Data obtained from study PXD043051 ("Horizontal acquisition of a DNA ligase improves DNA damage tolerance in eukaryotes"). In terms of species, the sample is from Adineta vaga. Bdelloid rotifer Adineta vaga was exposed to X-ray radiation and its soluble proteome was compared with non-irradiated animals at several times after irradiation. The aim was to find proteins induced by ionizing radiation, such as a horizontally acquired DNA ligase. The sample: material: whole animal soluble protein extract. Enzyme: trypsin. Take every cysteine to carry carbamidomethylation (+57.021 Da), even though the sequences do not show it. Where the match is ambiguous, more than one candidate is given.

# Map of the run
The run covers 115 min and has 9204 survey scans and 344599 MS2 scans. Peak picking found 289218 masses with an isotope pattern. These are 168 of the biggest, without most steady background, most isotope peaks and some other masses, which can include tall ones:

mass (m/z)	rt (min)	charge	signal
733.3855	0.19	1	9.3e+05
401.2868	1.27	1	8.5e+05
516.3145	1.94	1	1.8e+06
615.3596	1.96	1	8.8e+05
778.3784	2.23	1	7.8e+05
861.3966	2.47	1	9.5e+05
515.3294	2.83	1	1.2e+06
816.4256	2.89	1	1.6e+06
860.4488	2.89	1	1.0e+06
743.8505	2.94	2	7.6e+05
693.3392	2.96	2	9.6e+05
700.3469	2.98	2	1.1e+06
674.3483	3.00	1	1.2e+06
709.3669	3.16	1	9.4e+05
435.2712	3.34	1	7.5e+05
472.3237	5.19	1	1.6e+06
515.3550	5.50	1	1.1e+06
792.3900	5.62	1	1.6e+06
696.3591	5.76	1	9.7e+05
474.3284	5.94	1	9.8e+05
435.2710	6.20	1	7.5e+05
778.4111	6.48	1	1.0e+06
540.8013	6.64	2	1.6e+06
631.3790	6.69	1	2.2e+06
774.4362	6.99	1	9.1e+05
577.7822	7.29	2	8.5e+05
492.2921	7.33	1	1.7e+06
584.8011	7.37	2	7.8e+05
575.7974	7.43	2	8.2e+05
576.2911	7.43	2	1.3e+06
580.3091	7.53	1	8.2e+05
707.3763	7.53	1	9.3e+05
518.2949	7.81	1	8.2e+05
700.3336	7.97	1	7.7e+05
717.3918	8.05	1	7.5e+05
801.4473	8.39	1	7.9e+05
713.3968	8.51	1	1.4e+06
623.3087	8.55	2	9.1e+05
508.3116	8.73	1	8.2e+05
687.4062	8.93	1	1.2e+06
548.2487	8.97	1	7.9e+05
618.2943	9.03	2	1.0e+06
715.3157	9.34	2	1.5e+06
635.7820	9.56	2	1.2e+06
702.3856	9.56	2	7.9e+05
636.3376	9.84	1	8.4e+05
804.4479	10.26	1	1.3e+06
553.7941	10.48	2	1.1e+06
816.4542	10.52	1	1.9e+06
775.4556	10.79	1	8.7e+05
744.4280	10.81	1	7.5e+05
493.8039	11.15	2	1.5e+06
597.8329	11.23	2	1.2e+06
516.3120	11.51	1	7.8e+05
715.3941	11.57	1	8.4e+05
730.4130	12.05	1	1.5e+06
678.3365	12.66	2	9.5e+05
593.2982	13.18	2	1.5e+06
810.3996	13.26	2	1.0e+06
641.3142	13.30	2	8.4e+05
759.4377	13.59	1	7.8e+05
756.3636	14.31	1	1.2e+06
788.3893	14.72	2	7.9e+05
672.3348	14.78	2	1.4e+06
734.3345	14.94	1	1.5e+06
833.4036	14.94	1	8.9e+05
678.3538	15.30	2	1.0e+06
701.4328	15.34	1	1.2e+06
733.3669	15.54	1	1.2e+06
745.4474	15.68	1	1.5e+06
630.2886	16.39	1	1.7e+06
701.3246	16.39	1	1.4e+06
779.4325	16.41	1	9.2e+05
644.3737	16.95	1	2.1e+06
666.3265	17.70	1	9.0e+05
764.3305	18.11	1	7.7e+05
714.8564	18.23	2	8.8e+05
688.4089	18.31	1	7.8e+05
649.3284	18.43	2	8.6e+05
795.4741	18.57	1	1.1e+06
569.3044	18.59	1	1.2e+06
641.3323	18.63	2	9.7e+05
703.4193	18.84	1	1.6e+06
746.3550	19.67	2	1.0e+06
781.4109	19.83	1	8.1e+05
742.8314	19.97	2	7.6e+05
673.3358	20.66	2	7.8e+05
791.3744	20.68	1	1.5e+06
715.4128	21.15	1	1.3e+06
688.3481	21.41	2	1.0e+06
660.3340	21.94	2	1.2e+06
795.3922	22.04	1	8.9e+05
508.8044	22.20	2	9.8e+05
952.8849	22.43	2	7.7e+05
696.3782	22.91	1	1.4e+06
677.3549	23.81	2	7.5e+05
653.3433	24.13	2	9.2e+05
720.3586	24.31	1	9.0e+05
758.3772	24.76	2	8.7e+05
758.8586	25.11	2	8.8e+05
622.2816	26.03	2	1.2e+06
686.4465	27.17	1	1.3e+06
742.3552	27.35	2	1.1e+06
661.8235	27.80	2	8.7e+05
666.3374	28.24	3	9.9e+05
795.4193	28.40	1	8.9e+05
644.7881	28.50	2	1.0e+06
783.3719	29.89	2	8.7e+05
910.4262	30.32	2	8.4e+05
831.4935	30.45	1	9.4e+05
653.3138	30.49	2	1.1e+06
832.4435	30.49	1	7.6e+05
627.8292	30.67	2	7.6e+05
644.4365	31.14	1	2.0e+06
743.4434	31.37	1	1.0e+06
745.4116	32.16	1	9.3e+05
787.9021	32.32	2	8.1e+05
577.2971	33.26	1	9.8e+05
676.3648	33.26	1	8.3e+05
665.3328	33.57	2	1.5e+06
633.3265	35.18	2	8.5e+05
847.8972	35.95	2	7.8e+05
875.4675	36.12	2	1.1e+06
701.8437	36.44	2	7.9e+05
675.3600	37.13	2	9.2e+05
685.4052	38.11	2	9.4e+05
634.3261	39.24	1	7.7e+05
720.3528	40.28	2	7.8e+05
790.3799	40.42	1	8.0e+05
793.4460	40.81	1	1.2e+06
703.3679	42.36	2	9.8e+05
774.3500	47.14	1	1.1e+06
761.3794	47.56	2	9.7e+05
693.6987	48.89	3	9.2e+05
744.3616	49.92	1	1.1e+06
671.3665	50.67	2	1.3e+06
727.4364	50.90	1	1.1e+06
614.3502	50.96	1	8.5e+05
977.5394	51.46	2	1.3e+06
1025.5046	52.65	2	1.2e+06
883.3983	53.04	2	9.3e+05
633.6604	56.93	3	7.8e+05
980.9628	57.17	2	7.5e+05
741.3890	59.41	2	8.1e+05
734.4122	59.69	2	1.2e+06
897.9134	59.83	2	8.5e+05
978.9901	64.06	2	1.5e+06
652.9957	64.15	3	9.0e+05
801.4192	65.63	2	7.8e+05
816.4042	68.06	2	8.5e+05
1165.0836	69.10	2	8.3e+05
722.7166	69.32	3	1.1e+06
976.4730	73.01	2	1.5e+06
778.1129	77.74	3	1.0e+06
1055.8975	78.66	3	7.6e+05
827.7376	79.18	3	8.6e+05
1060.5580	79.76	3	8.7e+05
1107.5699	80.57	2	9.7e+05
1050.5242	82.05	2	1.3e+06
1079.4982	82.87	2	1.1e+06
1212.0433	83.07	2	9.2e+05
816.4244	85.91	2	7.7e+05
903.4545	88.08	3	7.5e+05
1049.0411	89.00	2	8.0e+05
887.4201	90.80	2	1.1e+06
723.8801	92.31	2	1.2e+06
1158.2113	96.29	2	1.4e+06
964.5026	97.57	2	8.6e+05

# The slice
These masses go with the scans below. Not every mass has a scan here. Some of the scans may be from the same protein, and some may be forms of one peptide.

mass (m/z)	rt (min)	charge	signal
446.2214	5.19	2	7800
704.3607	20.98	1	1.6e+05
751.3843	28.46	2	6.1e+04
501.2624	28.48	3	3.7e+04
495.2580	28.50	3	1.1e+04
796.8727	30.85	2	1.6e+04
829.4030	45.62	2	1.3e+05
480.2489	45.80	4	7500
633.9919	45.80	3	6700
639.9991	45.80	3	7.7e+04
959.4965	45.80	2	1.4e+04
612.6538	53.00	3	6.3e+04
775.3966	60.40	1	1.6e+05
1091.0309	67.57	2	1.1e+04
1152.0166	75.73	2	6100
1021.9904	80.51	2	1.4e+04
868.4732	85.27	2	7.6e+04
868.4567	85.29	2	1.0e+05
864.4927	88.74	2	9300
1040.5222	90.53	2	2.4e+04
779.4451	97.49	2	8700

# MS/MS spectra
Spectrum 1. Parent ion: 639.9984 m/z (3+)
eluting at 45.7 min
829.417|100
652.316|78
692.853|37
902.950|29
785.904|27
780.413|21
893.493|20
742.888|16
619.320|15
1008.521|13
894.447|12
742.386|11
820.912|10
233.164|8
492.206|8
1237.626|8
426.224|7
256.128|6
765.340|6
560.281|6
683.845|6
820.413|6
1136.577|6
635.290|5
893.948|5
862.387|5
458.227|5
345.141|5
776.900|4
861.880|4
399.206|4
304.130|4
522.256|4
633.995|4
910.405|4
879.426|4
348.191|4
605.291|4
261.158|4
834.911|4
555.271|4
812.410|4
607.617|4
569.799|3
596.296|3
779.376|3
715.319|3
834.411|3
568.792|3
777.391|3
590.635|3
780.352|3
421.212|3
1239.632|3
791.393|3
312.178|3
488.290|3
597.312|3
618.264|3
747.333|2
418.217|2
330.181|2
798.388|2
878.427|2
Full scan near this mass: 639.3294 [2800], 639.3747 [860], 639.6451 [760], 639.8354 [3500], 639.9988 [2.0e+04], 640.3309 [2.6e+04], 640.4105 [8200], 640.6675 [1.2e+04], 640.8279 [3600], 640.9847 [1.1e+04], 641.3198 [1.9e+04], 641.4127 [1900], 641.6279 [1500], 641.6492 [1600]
Peptide: IFSSVFTQDLKPENHR
Estimated confidence: very high, 99%
Could also be: none in contention
Peak identities: a2 = 233.164, b2 = 261.158, y2 = 312.178, b3-18 = 330.181, TQD internal = 345.141, b3 = 348.191, y3 = 426.224, TQDL internal = 458.227, FTQD internal = 492.206, y9-17^2 = 560.281, y9^2 = 568.792, y10^2 = 619.320, p-18^3 = 633.995, y5-17 = 635.290, y5 = 652.316, y11-18^2 = 683.845, y11^2 = 692.853, y12^2 = 742.386, y12^2 13C = 742.888, y13-18^2 = 776.900, y13-17^2 = 777.391, y6 = 780.413, y13^2 = 785.904, y14-18^2 = 820.413, y14-17^2 = 820.912, y14^2 = 829.417, y7 = 893.493, y15-18^2 = 893.948, y15-17^2 = 894.447, y15^2 = 902.950, y8 = 1008.521, y9 = 1136.577, y10 = 1237.626

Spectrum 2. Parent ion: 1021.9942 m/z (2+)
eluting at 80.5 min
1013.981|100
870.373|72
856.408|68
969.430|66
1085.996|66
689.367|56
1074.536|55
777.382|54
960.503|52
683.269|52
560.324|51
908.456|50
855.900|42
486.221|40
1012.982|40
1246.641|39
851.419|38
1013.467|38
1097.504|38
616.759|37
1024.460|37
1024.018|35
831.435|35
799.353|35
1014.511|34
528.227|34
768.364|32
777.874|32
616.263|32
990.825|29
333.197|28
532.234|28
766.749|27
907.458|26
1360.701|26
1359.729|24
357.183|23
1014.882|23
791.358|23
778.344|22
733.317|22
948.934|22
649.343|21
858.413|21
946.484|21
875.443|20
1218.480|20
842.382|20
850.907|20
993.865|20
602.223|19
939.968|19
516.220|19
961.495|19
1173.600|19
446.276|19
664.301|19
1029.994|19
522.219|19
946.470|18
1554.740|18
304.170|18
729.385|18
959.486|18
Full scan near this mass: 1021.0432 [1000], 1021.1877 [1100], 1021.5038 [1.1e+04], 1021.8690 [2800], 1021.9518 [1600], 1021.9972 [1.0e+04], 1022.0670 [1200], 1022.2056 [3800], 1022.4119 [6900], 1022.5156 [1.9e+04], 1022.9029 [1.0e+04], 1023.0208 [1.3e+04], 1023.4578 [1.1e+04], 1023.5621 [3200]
Peptide: none found

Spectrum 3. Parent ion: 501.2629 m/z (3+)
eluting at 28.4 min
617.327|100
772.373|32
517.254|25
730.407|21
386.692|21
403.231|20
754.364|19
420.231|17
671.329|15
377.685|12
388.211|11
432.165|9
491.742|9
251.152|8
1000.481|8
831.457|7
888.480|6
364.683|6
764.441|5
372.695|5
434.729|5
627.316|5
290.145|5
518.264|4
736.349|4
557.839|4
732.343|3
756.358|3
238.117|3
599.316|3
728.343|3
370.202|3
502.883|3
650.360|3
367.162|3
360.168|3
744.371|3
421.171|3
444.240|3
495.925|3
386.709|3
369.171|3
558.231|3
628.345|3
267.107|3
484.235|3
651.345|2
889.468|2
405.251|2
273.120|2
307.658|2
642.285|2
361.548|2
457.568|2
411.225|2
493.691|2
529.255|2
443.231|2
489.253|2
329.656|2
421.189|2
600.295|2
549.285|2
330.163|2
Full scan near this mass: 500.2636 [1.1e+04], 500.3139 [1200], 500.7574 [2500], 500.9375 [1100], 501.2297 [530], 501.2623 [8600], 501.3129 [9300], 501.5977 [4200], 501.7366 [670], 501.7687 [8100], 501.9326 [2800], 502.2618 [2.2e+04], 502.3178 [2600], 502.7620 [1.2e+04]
Peptide: LHHEPGTLDVIDR
Estimated confidence: very high, 99%
Could also be: none in contention
Peak identities: b2 = 251.152, y2-17 = 273.120, y2 = 290.145, b5^2 = 307.658, b3-18 = 370.202, b7-18^2 = 377.685, b7^2 = 386.692, b3 = 388.211, y3 = 403.231, b8^2 = 443.231, b9-18^2 = 491.742, b4 = 517.254, y10-17^2 = 549.285, y5-18 = 599.316, y5-17 = 600.295, y5 = 617.327, b6 = 671.329, y6 = 730.407, b7-18 = 754.364, b7 = 772.373, y7 = 831.457, y8 = 888.480, b9 = 1000.481

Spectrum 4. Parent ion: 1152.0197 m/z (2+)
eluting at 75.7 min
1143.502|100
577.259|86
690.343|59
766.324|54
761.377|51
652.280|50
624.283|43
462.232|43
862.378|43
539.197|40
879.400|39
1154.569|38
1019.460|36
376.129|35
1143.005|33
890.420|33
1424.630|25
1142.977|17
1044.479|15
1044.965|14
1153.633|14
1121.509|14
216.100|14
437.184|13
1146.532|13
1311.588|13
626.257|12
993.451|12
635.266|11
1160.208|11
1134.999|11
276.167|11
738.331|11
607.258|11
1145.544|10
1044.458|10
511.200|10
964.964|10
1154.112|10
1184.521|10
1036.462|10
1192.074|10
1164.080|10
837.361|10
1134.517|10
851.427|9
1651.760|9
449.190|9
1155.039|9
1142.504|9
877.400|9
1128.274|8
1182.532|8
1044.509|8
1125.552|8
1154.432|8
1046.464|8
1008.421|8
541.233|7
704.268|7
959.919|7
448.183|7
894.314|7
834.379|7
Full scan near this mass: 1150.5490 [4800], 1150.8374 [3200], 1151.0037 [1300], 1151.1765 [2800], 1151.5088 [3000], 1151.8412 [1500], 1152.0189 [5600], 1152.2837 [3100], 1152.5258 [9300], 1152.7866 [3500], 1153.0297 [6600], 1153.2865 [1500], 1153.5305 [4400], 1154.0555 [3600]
Peptide: SQCYINLNQYEDAIEDATR
Estimated confidence: very high, 99%
Could also be: none in contention
Peak identities: b2 = 216.100, y2 = 276.167, b3 = 376.129, CYI internal = 437.184, y4 = 462.232, a4 = 511.200, b4 = 539.197, a5 = 624.283, b5 = 652.280, a6 = 738.331, b6 = 766.324, b7-17 = 862.378, b7 = 879.400, y8 = 890.420, b8 = 993.451, y9 = 1019.460, y17^2 = 1044.479, b9 = 1121.509, p-18^2 = 1143.005, p-17^2 = 1143.502, y10 = 1182.532, y12 = 1424.630, y14 = 1651.760

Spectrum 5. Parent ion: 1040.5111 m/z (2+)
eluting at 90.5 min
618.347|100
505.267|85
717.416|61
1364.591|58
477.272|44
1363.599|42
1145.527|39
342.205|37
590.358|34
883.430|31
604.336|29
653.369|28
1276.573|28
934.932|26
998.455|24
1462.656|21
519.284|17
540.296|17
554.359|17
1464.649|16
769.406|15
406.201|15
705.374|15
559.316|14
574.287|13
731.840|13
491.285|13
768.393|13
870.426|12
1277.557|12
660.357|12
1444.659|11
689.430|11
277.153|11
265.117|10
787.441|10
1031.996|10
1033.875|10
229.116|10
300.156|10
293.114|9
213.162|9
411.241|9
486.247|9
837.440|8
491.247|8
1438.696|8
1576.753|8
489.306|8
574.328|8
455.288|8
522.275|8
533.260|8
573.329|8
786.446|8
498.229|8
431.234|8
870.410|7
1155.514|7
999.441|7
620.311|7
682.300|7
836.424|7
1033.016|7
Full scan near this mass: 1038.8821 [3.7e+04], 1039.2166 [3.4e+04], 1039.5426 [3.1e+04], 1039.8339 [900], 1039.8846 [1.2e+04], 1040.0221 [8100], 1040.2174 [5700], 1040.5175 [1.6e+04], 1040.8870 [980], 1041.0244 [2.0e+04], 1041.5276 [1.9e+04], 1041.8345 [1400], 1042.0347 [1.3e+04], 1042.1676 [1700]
Peptide: LVEYIVSMFDDDIEHVR
Estimated confidence: very high, 99%
Could also be: none in contention
Peak identities: b2 = 213.162, EY-28 internal = 265.117, YI internal = 277.153, EY internal = 293.114, b3 = 342.205, EYI internal = 406.201, y3 = 411.241, IVSM internal = 431.234, a4 = 477.272, b4 = 505.267, y4-18 = 522.275, y4 = 540.296, a5 = 590.358, b5 = 618.347, y5 = 653.369, y11^2 = 682.300, a6 = 689.430, b6 = 717.416, y12^2 = 731.840, y6 = 768.393, b7-18 = 786.446, y7 = 883.430, y8 = 998.455, p-17^2 = 1031.996, y9 = 1145.527, y10 = 1276.573, y11 = 1363.599, y11 13C = 1364.591, y12-18 = 1444.659, y12 = 1462.656

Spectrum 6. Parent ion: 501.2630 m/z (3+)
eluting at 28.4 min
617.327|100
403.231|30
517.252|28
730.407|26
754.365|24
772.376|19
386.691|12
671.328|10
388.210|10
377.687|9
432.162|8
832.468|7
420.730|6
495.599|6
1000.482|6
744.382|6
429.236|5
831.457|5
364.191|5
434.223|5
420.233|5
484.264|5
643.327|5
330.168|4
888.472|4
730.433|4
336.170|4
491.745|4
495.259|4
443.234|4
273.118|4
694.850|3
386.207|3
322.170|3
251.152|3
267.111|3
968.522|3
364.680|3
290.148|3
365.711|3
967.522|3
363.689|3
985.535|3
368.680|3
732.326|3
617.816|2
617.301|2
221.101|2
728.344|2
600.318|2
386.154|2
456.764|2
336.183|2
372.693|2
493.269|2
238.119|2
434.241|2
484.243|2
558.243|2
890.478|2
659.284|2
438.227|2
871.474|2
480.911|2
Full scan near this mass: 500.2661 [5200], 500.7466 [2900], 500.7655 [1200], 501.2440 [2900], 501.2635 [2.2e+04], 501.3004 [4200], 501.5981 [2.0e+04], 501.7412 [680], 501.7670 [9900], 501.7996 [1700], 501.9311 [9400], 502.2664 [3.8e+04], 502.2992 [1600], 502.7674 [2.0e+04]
The same precursor as scan 3 and at about the same time. Shared peaks include scan 3's b8^2, b9, y2, y3, y5, y6, y7 and y8.
Peptide: LHHEPGTLDVIDR
Estimated confidence: very high, 99%
Could also be: none in contention
Peak identities: b2 = 251.152, HE internal = 267.111, y2-17 = 273.118, y2 = 290.148, TLD internal = 330.168, b6^2 = 336.170, y6^2 = 365.711, b7-18^2 = 377.687, y3-17 = 386.207, b7^2 = 386.691, b3 = 388.210, y3 = 403.231, TLDV internal = 429.236, b8-18^2 = 434.223, b8^2 = 443.234, PGTLD internal = 484.243, y9-18^2 = 484.264, b9-18^2 = 491.745, y9^2 = 493.269, p-18^3 = 495.259, b4 = 517.252, y5 = 617.327, y11-17^2 = 617.816, b6 = 671.328, y12^2 = 694.850, y6 = 730.407, a7 = 744.382, b7-18 = 754.365, b7 = 772.376, y7 = 831.457, y8 = 888.472, y9-18 = 967.522, y9-18 13C = 968.522, y9 = 985.535, b9 = 1000.482

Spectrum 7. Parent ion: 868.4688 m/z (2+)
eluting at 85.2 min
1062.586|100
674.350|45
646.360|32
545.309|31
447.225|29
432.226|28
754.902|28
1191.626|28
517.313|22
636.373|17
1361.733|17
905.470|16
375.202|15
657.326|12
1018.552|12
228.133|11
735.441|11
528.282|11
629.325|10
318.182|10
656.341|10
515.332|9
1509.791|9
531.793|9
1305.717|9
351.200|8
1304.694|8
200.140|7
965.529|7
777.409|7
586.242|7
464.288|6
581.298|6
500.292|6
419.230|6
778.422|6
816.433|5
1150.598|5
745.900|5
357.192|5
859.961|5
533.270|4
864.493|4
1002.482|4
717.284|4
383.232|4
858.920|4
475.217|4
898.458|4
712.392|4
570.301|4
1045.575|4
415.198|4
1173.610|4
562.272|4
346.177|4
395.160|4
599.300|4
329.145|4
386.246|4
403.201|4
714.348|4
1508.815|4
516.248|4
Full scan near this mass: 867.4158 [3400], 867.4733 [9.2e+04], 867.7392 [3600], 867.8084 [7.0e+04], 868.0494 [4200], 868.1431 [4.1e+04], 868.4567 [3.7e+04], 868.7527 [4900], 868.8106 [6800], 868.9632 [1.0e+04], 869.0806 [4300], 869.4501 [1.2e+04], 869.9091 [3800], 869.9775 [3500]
Peptide: unassigned

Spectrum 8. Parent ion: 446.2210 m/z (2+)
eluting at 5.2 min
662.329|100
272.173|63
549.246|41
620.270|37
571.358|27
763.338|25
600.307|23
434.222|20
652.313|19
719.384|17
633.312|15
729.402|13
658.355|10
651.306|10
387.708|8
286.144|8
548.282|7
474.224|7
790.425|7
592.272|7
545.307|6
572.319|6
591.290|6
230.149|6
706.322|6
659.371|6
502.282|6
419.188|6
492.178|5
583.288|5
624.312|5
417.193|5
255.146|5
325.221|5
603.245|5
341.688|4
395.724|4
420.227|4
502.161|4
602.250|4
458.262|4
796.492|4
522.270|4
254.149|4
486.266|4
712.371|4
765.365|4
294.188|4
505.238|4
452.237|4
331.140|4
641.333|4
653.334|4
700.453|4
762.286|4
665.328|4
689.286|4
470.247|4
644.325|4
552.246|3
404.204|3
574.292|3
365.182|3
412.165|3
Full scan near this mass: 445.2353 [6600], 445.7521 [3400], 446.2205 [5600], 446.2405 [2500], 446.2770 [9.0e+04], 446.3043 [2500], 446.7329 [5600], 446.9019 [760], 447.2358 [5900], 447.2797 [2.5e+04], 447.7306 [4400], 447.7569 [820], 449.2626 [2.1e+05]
Peptide: KGDFGDPR
Estimated confidence: high, 85%
Could also be: none in contention
Peak identities: y2-17 = 255.146, y2 = 272.173, b5 = 505.238, y5 = 591.290, a6 = 592.272, b6-17 = 603.245, b6 = 620.270, y6-17 = 689.286, y6 = 706.322, y7 = 763.338

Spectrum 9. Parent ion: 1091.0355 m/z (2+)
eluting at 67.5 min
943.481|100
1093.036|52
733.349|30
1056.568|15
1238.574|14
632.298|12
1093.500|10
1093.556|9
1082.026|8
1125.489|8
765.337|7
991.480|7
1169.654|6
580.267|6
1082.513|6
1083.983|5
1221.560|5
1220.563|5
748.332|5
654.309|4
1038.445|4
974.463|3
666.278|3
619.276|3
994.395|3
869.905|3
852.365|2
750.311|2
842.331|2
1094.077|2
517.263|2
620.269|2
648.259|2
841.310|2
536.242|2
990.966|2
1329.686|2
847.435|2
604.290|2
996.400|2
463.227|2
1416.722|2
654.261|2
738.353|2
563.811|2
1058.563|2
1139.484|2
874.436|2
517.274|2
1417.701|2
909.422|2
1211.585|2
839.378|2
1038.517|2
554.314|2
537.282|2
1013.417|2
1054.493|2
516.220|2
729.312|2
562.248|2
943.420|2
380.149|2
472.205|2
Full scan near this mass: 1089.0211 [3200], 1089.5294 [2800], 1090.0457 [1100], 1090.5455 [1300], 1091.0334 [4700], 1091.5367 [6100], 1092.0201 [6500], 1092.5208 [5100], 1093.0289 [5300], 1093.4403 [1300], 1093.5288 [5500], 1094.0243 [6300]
Peptide: VSYSDGK[+27.9949]SCLLPITDDNIR
Estimated confidence: very low, 25%
Could also be: VSYS[+27.9949]DGKSCLLPITDDNIR - very low, 5%; VS[+27.9949]YSDGKSCLLPITDDNIR - very low, 5%
The doubt is over which residue is modified.
Peak identities under the best match: y4 = 517.274, y5 = 632.298, y6 = 733.349, b7 = 765.337, b8 = 852.365, y8 = 943.481, b9-18 = 994.395, y9 = 1056.568, p-18^2 = 1082.026, p-17^2 = 1082.513, b10 = 1125.489, y10 = 1169.654, b11-18 = 1220.563, b11-17 = 1221.560, b11 = 1238.574, y11 = 1329.686, y12 = 1416.722

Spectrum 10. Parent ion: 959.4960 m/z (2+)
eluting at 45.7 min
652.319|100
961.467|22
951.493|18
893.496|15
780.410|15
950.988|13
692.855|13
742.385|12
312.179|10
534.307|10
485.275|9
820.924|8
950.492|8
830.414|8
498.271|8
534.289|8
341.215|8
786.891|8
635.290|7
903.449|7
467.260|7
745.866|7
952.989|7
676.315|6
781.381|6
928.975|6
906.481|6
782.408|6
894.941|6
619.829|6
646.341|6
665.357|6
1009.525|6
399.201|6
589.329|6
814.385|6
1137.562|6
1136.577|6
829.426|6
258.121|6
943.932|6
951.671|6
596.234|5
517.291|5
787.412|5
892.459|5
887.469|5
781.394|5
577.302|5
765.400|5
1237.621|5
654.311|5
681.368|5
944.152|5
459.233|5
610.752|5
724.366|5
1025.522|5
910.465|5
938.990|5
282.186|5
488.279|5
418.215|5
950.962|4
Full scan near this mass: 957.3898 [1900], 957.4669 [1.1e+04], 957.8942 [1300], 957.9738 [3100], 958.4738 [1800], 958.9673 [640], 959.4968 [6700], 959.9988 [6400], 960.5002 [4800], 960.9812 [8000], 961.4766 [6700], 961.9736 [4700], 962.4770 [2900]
The same neutral mass as scan 1, at another charge and at about the same time. Shared peaks include scan 1's y5, y6, y7, y9, y10, y11^2, y12^2 and y14^2.
Peptide: IFSSVFTQDLKPENHR
Estimated confidence: very high, 99%
Could also be: none in contention
Peak identities: y2 = 312.179, QDLK internal = 485.275, b5 = 534.289, y5-17 = 635.290, y5 = 652.319, b6 = 681.368, y11^2 = 692.855, y12^2 = 742.385, y6 = 780.410, b7 = 782.408, y14^2 = 829.426, b8-18 = 892.459, y7 = 893.496, b8 = 910.465, p-18^2 = 950.492, p-17^2 = 950.988, p-17^2 13C = 951.493, y9 = 1136.577, y10 = 1237.621

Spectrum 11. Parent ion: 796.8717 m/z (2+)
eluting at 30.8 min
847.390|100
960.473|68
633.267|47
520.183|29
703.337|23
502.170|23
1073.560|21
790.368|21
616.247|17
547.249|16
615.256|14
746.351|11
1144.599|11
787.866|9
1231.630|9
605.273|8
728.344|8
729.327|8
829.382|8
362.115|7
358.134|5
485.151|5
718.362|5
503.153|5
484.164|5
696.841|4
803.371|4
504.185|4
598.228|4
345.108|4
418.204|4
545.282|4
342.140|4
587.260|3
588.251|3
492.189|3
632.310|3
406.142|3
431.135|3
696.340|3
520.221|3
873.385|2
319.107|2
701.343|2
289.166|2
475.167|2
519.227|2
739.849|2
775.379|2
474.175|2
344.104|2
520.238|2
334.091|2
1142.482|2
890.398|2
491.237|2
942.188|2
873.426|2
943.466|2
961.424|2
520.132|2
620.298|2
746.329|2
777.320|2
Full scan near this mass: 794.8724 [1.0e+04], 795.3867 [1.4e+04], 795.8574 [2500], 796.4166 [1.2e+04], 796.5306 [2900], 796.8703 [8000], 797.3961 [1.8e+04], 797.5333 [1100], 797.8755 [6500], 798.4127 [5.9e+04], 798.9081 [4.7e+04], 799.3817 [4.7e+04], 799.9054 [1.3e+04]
Peptide: not identified

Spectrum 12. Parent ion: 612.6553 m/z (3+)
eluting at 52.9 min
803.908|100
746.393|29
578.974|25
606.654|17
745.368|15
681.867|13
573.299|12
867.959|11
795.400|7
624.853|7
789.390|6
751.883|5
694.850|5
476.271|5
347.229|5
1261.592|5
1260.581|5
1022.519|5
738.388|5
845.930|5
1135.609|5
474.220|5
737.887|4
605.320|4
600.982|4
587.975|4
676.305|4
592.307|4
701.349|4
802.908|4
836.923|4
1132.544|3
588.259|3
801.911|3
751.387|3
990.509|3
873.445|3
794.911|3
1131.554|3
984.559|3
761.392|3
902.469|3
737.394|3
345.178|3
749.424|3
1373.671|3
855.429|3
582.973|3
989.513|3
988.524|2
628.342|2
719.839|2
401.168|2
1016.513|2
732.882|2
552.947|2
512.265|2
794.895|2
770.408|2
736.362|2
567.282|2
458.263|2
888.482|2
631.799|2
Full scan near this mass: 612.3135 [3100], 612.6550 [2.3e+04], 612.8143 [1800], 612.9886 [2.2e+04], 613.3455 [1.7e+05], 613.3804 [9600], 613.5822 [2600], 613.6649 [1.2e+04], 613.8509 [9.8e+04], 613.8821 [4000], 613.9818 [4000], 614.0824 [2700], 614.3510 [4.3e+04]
Peptide: not identified

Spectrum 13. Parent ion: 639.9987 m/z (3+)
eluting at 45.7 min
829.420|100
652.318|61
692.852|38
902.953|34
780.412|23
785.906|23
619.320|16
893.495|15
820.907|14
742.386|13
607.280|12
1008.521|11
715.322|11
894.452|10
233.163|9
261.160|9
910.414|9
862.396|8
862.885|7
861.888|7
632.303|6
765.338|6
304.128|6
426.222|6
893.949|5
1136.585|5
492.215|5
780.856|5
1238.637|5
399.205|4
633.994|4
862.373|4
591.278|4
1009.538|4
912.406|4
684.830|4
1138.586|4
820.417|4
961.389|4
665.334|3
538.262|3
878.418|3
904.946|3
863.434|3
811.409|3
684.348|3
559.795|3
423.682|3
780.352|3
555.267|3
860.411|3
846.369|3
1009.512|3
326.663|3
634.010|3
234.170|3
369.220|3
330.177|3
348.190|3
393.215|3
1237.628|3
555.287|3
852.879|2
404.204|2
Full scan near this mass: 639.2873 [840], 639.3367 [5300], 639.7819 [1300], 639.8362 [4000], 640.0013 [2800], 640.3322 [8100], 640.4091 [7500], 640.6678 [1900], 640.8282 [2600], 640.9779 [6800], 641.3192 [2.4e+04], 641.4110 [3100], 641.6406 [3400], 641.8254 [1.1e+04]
Same precursor as scan 1 and at about the same time. Shared peaks include that scan's y9, y10, y10^2, y11^2, y12^2, y13^2, y14^2 and y15^2.
Peptide: IFSSVFTQDLKPENHR
Estimated confidence: very high, 99%
Could also be: none in contention
Peak identities: a2 = 233.163, b2 = 261.160, y5^2 = 326.663, b3-18 = 330.177, b3 = 348.190, y3 = 426.222, y4 = 555.267, y9-18^2 = 559.795, y10^2 = 619.320, p-18^3 = 633.994, y5 = 652.318, y11-17^2 = 684.348, y11^2 = 692.852, y12^2 = 742.386, y6 = 780.412, y13^2 = 785.906, y14-18^2 = 820.417, y14-17^2 = 820.907, y14^2 = 829.420, b15-18^2 = 863.434, y7 = 893.495, y15-18^2 = 893.949, y15-17^2 = 894.452, y15^2 = 902.953, y8 = 1008.521, y9 = 1136.585, b10 = 1138.586, y10 = 1237.628

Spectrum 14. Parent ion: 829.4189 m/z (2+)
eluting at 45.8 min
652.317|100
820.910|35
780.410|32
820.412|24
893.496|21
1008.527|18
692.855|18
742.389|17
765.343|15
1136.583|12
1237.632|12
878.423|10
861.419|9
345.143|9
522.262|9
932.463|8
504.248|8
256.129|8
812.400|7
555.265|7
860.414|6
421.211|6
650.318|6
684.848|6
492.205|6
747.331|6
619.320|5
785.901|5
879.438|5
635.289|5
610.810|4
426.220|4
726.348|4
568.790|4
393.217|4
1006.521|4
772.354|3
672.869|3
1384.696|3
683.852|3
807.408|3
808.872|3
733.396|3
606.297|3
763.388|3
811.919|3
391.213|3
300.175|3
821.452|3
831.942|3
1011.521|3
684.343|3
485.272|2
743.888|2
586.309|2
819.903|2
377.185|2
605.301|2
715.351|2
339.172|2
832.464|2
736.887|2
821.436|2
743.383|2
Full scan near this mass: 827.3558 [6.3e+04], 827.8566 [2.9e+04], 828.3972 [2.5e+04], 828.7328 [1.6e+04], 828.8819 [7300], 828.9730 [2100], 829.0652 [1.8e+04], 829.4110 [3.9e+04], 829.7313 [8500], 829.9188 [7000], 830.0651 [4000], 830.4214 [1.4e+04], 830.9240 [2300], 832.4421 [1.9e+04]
Compared with scan 1, this peptide measures about 260.15 Da lighter. The peaks in common include that scan's y8, y9, y9^2, y10, y10^2, y11^2, y12^2 and y13^2.
Peptide: SSVFTQDLKPENHR
Estimated confidence: very high, 99%
Could also be: none in contention
Peak identities: b3-18 = 256.129, TQD internal = 345.143, FTQ internal = 377.185, a4 = 393.217, b4 = 421.211, y3 = 426.220, QDLK internal = 485.272, b5-18 = 504.248, b5 = 522.262, y4 = 555.265, y9^2 = 568.790, y10-17^2 = 610.810, y10^2 = 619.320, y5-17 = 635.289, b6 = 650.318, y5 = 652.317, y11-18^2 = 683.852, y11-17^2 = 684.343, y11^2 = 692.855, y12^2 = 742.389, b7-18 = 747.331, y6-17 = 763.388, b7 = 765.343, y6 = 780.410, y13^2 = 785.901, p-18^2 = 820.412, p-17^2 = 820.910, b8-18 = 860.414, b8 = 878.423, y7 = 893.496, b9 = 1006.521, y8 = 1008.527, y9 = 1136.583, y10 = 1237.632, y11 = 1384.696

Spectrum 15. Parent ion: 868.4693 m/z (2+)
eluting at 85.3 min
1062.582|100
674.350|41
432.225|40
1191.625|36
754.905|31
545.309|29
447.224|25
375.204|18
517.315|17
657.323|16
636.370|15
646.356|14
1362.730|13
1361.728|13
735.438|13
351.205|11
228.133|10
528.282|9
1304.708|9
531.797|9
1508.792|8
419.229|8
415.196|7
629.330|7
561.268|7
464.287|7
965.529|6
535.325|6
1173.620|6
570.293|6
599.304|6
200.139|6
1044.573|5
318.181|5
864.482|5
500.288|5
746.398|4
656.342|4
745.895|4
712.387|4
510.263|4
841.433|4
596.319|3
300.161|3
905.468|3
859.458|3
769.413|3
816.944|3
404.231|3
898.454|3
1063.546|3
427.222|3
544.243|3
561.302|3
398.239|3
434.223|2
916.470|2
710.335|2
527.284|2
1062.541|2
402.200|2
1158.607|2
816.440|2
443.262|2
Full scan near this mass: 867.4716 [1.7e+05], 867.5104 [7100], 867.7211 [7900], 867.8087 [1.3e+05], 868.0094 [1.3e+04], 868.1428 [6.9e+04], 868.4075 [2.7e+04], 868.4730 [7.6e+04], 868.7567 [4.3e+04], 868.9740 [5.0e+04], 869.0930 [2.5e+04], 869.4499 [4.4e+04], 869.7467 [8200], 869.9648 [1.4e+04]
Peptide: not identified

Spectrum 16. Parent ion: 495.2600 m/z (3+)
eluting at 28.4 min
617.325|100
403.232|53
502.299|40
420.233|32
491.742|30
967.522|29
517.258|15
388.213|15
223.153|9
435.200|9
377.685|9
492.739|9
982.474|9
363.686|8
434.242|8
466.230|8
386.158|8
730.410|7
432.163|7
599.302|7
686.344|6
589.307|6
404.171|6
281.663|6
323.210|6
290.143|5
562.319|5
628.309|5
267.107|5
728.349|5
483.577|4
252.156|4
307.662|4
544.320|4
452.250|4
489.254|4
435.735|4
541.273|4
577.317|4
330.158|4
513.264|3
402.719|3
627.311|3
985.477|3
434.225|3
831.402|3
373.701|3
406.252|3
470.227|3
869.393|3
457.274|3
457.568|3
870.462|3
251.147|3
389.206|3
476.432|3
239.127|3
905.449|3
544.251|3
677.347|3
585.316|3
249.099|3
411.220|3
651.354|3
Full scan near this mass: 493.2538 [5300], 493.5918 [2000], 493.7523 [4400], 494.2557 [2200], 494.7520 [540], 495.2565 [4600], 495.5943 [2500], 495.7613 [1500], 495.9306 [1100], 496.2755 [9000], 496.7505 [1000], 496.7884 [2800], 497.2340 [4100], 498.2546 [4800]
Against scan 3, the neutral mass is about 18.01 Da lighter. The peaks in common include scan 3's b2, b3, b4, b5^2, y2, y3, y5 and y6. Shifted by that mass, divided by the ion's charge: that scan's b7^2 to 377.685, b8^2 to 434.225, b9 to 982.474, y8 to 870.462.
Peptide: LHHEPGT[-18.0106]LDVIDR
Estimated confidence: high, 85%
Could also be: none in contention
Peak identities: a2 = 223.153, HE-18 internal = 249.099, b2 = 251.147, HE internal = 267.107, y2 = 290.143, b5^2 = 307.662, b7^2 = 377.685, HHE-18 internal = 386.158, b3 = 388.213, y3 = 403.232, HHE internal = 404.171, b8^2 = 434.225, y8^2 = 435.735, y12^3 = 457.568, PGT[-18.0106]LD internal = 466.230, p-18^3 = 489.254, b9^2 = 491.742, y4 = 502.299, b4 = 517.258, b10^2 = 541.273, y5 = 617.325, y6 = 730.410, y8 = 870.462, y9 = 967.522, b9 = 982.474

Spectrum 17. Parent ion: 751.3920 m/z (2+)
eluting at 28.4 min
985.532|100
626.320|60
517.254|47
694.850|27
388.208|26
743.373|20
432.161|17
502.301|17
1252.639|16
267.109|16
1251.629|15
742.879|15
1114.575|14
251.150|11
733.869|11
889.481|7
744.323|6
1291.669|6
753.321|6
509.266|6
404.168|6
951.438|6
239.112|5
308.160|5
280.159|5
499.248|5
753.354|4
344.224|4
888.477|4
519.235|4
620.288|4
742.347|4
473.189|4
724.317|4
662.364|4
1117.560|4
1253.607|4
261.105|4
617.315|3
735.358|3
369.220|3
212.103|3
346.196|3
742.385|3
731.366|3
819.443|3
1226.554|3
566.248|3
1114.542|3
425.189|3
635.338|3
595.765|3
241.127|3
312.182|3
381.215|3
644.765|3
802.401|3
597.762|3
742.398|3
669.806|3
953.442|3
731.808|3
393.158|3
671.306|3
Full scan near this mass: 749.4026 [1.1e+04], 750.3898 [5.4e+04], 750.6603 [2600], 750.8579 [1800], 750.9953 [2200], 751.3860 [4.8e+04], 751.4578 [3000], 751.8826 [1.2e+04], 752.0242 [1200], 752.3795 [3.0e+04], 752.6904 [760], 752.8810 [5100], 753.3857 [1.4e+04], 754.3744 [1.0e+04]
The same neutral mass as scan 6, in a different charge state and at about the same time. The peaks in common include that scan's b2, b3, b4, y8, y9 and y12^2.
Peptide: LHHEPGTLDVIDR
Estimated confidence: very high, 99%
Could also be: none in contention
Peak identities: HE-28 internal = 239.112, b2 = 251.150, HE internal = 267.109, b3 = 388.208, HHE internal = 404.168, b4-18 = 499.248, y4 = 502.301, b4 = 517.254, y11^2 = 626.320, y12^2 = 694.850, p-18^2 = 742.385, p-17^2 = 742.879, y8 = 888.477, y9 = 985.532, y10 = 1114.575, y11 = 1251.629, y11 13C = 1252.639

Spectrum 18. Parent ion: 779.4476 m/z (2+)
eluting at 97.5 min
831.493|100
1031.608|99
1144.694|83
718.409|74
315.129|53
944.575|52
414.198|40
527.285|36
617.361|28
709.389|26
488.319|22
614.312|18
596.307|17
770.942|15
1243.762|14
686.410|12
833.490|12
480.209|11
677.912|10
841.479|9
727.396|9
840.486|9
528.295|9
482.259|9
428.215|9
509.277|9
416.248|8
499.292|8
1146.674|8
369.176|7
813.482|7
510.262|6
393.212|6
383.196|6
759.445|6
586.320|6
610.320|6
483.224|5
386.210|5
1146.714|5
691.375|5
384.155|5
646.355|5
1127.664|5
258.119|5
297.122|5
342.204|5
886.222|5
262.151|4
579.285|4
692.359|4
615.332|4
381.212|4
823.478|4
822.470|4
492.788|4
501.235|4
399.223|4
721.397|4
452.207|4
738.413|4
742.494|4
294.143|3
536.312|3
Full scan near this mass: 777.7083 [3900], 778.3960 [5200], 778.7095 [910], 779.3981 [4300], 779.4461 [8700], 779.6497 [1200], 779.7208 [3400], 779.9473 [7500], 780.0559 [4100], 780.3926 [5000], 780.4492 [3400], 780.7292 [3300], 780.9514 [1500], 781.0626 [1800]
Peptide: GEQVLSILTELLSR
Estimated confidence: very high, 99%
Could also be: none in contention
Peak identities: y2 = 262.151, b3-18 = 297.122, b3 = 315.129, b4 = 414.198, y7^2 = 416.248, y4 = 488.319, b5-18 = 509.277, b5 = 527.285, a6 = 586.320, b6-18 = 596.307, b6 = 614.312, y5 = 617.361, y12^2 = 686.410, b7-18 = 709.389, y6 = 718.409, b7 = 727.396, y7-18 = 813.482, b8-18 = 822.470, b8-18 13C = 823.478, y7 = 831.493, b8 = 840.486, y8 = 944.575, y9 = 1031.608, y10-17 = 1127.664, y10 = 1144.694, y11 = 1243.762

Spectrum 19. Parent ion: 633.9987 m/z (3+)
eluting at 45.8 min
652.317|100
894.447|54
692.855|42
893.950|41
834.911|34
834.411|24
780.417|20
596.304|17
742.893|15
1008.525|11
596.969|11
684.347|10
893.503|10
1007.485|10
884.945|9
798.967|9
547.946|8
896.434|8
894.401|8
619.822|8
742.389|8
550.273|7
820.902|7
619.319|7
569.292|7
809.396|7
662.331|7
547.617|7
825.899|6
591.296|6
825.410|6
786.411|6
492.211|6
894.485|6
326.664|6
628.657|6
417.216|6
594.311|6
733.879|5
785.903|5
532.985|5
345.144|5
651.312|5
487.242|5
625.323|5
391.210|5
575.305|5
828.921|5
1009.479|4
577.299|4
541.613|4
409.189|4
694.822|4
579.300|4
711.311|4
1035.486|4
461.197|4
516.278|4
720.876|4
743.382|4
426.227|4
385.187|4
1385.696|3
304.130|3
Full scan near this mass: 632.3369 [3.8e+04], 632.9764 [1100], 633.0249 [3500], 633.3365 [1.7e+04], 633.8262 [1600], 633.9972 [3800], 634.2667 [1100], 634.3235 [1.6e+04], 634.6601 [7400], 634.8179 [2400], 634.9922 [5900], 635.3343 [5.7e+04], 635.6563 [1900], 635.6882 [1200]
Compared with scan 1, this peptide measures about 18.00 Da lighter. Recurring here: scan 1's y5, y6, y7, y8, y10^2, y11^2, y12^2 and y13^2. Moved by the same mass, divided by the ion's charge: scan 1's y15^2 to 893.950.
Peptide: IFS[-18.0106]SVFTQDLKPENHR
Estimated confidence: moderate, 80%
Could also be: IFSS[-18.0106]VFTQDLKPENHR - very low, 5%
The doubt is over which residue is modified.
Peak identities under the best match: FS[-18.0106]S internal = 304.130, y5^2 = 326.664, TQD internal = 345.144, y3-17 = 409.189, b4 = 417.216, y3 = 426.227, FTQD internal = 492.211, b5 = 516.278, y15^3 = 596.304, y10^2 = 619.319, y10^2 13C = 619.822, y5 = 652.317, y11-17^2 = 684.347, y11^2 = 692.855, y12-17^2 = 733.879, y12^2 = 742.389, y6 = 780.417, y13^2 = 785.903, y13^2 13C = 786.411, y15-18^2 = 884.945, y7 = 893.503, y15^2 = 893.950, y15^2 13C = 894.447, b9 = 1007.485, y8 = 1008.525

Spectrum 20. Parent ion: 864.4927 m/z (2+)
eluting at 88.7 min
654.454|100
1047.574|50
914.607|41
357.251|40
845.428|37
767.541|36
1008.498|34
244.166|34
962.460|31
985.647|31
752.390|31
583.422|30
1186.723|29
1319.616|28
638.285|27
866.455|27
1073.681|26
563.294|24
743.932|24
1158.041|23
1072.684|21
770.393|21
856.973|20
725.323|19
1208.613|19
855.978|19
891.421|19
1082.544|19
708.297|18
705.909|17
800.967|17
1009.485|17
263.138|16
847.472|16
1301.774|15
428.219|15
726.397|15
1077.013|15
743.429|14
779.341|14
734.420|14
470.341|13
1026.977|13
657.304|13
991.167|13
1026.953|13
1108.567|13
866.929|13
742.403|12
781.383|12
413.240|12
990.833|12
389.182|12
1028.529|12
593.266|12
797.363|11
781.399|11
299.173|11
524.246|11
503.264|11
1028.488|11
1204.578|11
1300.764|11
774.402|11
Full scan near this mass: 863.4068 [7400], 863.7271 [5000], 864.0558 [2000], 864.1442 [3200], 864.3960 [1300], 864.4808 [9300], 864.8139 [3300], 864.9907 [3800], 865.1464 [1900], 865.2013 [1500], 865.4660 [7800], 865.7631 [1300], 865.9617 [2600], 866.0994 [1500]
Peptide: ELGQNNSAFIALLLPK
Estimated confidence: low, 50%
Could also be: ELGQNNSAFIALILPK - low, 50%
The sequence fits with Ile and with Leu.
Peak identities under the best match: y2 = 244.166, LGQ internal = 299.173, y3 = 357.251, b4 = 428.219, y4 = 470.341, b5-18 = 524.246, y5 = 583.422, b6-18 = 638.285, y6 = 654.454, y13-18^2 = 705.909, b7-18 = 725.323, y14-18^2 = 734.420, y14^2 = 743.429, y14^2 13C = 743.932, y7 = 767.541, p-17^2 = 855.978, y8 = 914.607, y9 = 985.647, y10 = 1072.684, y10 13C = 1073.681, y11 = 1186.723, y12 = 1300.764, y12 13C = 1301.774

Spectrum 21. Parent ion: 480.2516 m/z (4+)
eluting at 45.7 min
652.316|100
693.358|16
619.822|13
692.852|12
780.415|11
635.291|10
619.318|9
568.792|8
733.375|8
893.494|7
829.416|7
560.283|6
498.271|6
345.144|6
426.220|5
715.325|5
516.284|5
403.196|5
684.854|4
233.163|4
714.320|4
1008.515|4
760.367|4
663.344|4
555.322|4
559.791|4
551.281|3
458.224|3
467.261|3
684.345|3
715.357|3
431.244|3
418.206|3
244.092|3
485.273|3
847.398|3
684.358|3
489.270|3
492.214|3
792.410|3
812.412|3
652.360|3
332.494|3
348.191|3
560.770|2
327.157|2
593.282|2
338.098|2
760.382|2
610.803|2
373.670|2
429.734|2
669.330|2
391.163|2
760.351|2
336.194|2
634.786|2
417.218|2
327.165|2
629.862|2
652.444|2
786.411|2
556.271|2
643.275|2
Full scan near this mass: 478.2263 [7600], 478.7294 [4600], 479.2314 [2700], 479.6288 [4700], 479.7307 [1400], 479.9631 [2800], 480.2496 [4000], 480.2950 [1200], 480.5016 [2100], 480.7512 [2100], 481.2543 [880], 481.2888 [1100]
Same neutral mass as scan 10, at another charge and at about the same time. The peaks in common include that scan's y5, y6, y7, y11^2 and y14^2.
Peptide: IFSSVFTQDLKPENHR
Estimated confidence: very high, 99%
Could also be: none in contention
Peak identities: a2 = 233.163, QD internal = 244.092, b3 = 348.191, y3 = 426.220, TQDL internal = 458.224, QDLK internal = 485.273, b5-18 = 516.284, y9-18^2 = 559.791, y9-17^2 = 560.283, y9^2 = 568.792, y10-17^2 = 610.803, y10^2 = 619.318, y10^2 13C = 619.822, y5-17 = 635.291, y5 = 652.316, b6-18 = 663.344, y11^2 = 692.852, y11^2 13C = 693.358, y12-18^2 = 733.375, y6 = 780.415, y14^2 = 829.416, y7 = 893.494, y8 = 1008.515

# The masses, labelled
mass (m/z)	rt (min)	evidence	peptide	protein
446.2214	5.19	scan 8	KGDFGDPR	Glucose-fructose oxidoreductase (A0A813VXF6)
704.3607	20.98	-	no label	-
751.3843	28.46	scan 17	LHHEPGTLDVIDR	Glucose-fructose oxidoreductase (A0A813VXF6)
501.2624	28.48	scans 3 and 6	LHHEPGTLDVIDR	Glucose-fructose oxidoreductase (A0A813VXF6)
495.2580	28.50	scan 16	LHHEPGT[-18.0106]LDVIDR	Glucose-fructose oxidoreductase (A0A813VXF6)
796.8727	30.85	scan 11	no label	-
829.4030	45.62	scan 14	SSVFTQDLKPENHR	Glucose-fructose oxidoreductase (A0A813VXF6)
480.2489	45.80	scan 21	IFSSVFTQDLKPENHR	Glucose-fructose oxidoreductase (A0A813VXF6)
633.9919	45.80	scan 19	IFS[-18.0106]SVFTQDLKPENHR (site uncertain)	Glucose-fructose oxidoreductase (A0A813VXF6)
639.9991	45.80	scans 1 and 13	IFSSVFTQDLKPENHR	Glucose-fructose oxidoreductase (A0A813VXF6)
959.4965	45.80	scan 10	IFSSVFTQDLKPENHR	Glucose-fructose oxidoreductase (A0A813VXF6)
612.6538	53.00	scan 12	no label	-
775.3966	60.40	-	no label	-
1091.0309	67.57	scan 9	VSYSDGK[+27.9949]SCLLPITDDNIR (only a guess)	Integrator complex subunit 4/Protein SIEL C-terminal Ig-like domain-containing protein (A0A813UMU0), if the peptide is right
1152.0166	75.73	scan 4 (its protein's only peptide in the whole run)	SQCYINLNQYEDAIEDATR	Protein unc-45 homolog B (A0A813PGG7) (rests on one peptide)
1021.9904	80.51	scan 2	no label	-
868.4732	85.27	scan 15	no label	-
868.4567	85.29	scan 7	no label	-
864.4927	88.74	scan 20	ELGQNNSAFIALLLPK (I or L uncertain)	Integrator complex subunit 4/Protein SIEL C-terminal Ig-like domain-containing protein (A0A813UMU0)
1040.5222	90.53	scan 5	LVEYIVSMFDDDIEHVR	Integrator complex subunit 4/Protein SIEL C-terminal Ig-like domain-containing protein (A0A813UMU0)
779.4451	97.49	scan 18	GEQVLSILTELLSR	Integrator complex subunit 4/Protein SIEL C-terminal Ig-like domain-containing protein (A0A813UMU0)

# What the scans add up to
- Scans 1, 3, 6, 8, 10, 13, 14, 16, 17, 19 and 21: 4 peptides of Glucose-fructose oxidoreductase (OKA104_LOCUS23522, A0A813VXF6, Adineta steineri). These scans cover residues 144-156 and 159-182 of its 388 residues.
- Scans 5, 18 and 20: 3 peptides of Integrator complex subunit 4/Protein SIEL C-terminal Ig-like domain-containing protein (EDS130_LOCUS6265, A0A813UMU0, Adineta ricciae). These scans cover residues 426-442, 460-473 and 523-538 of its 1030 residues. Scan 9 may belong here too.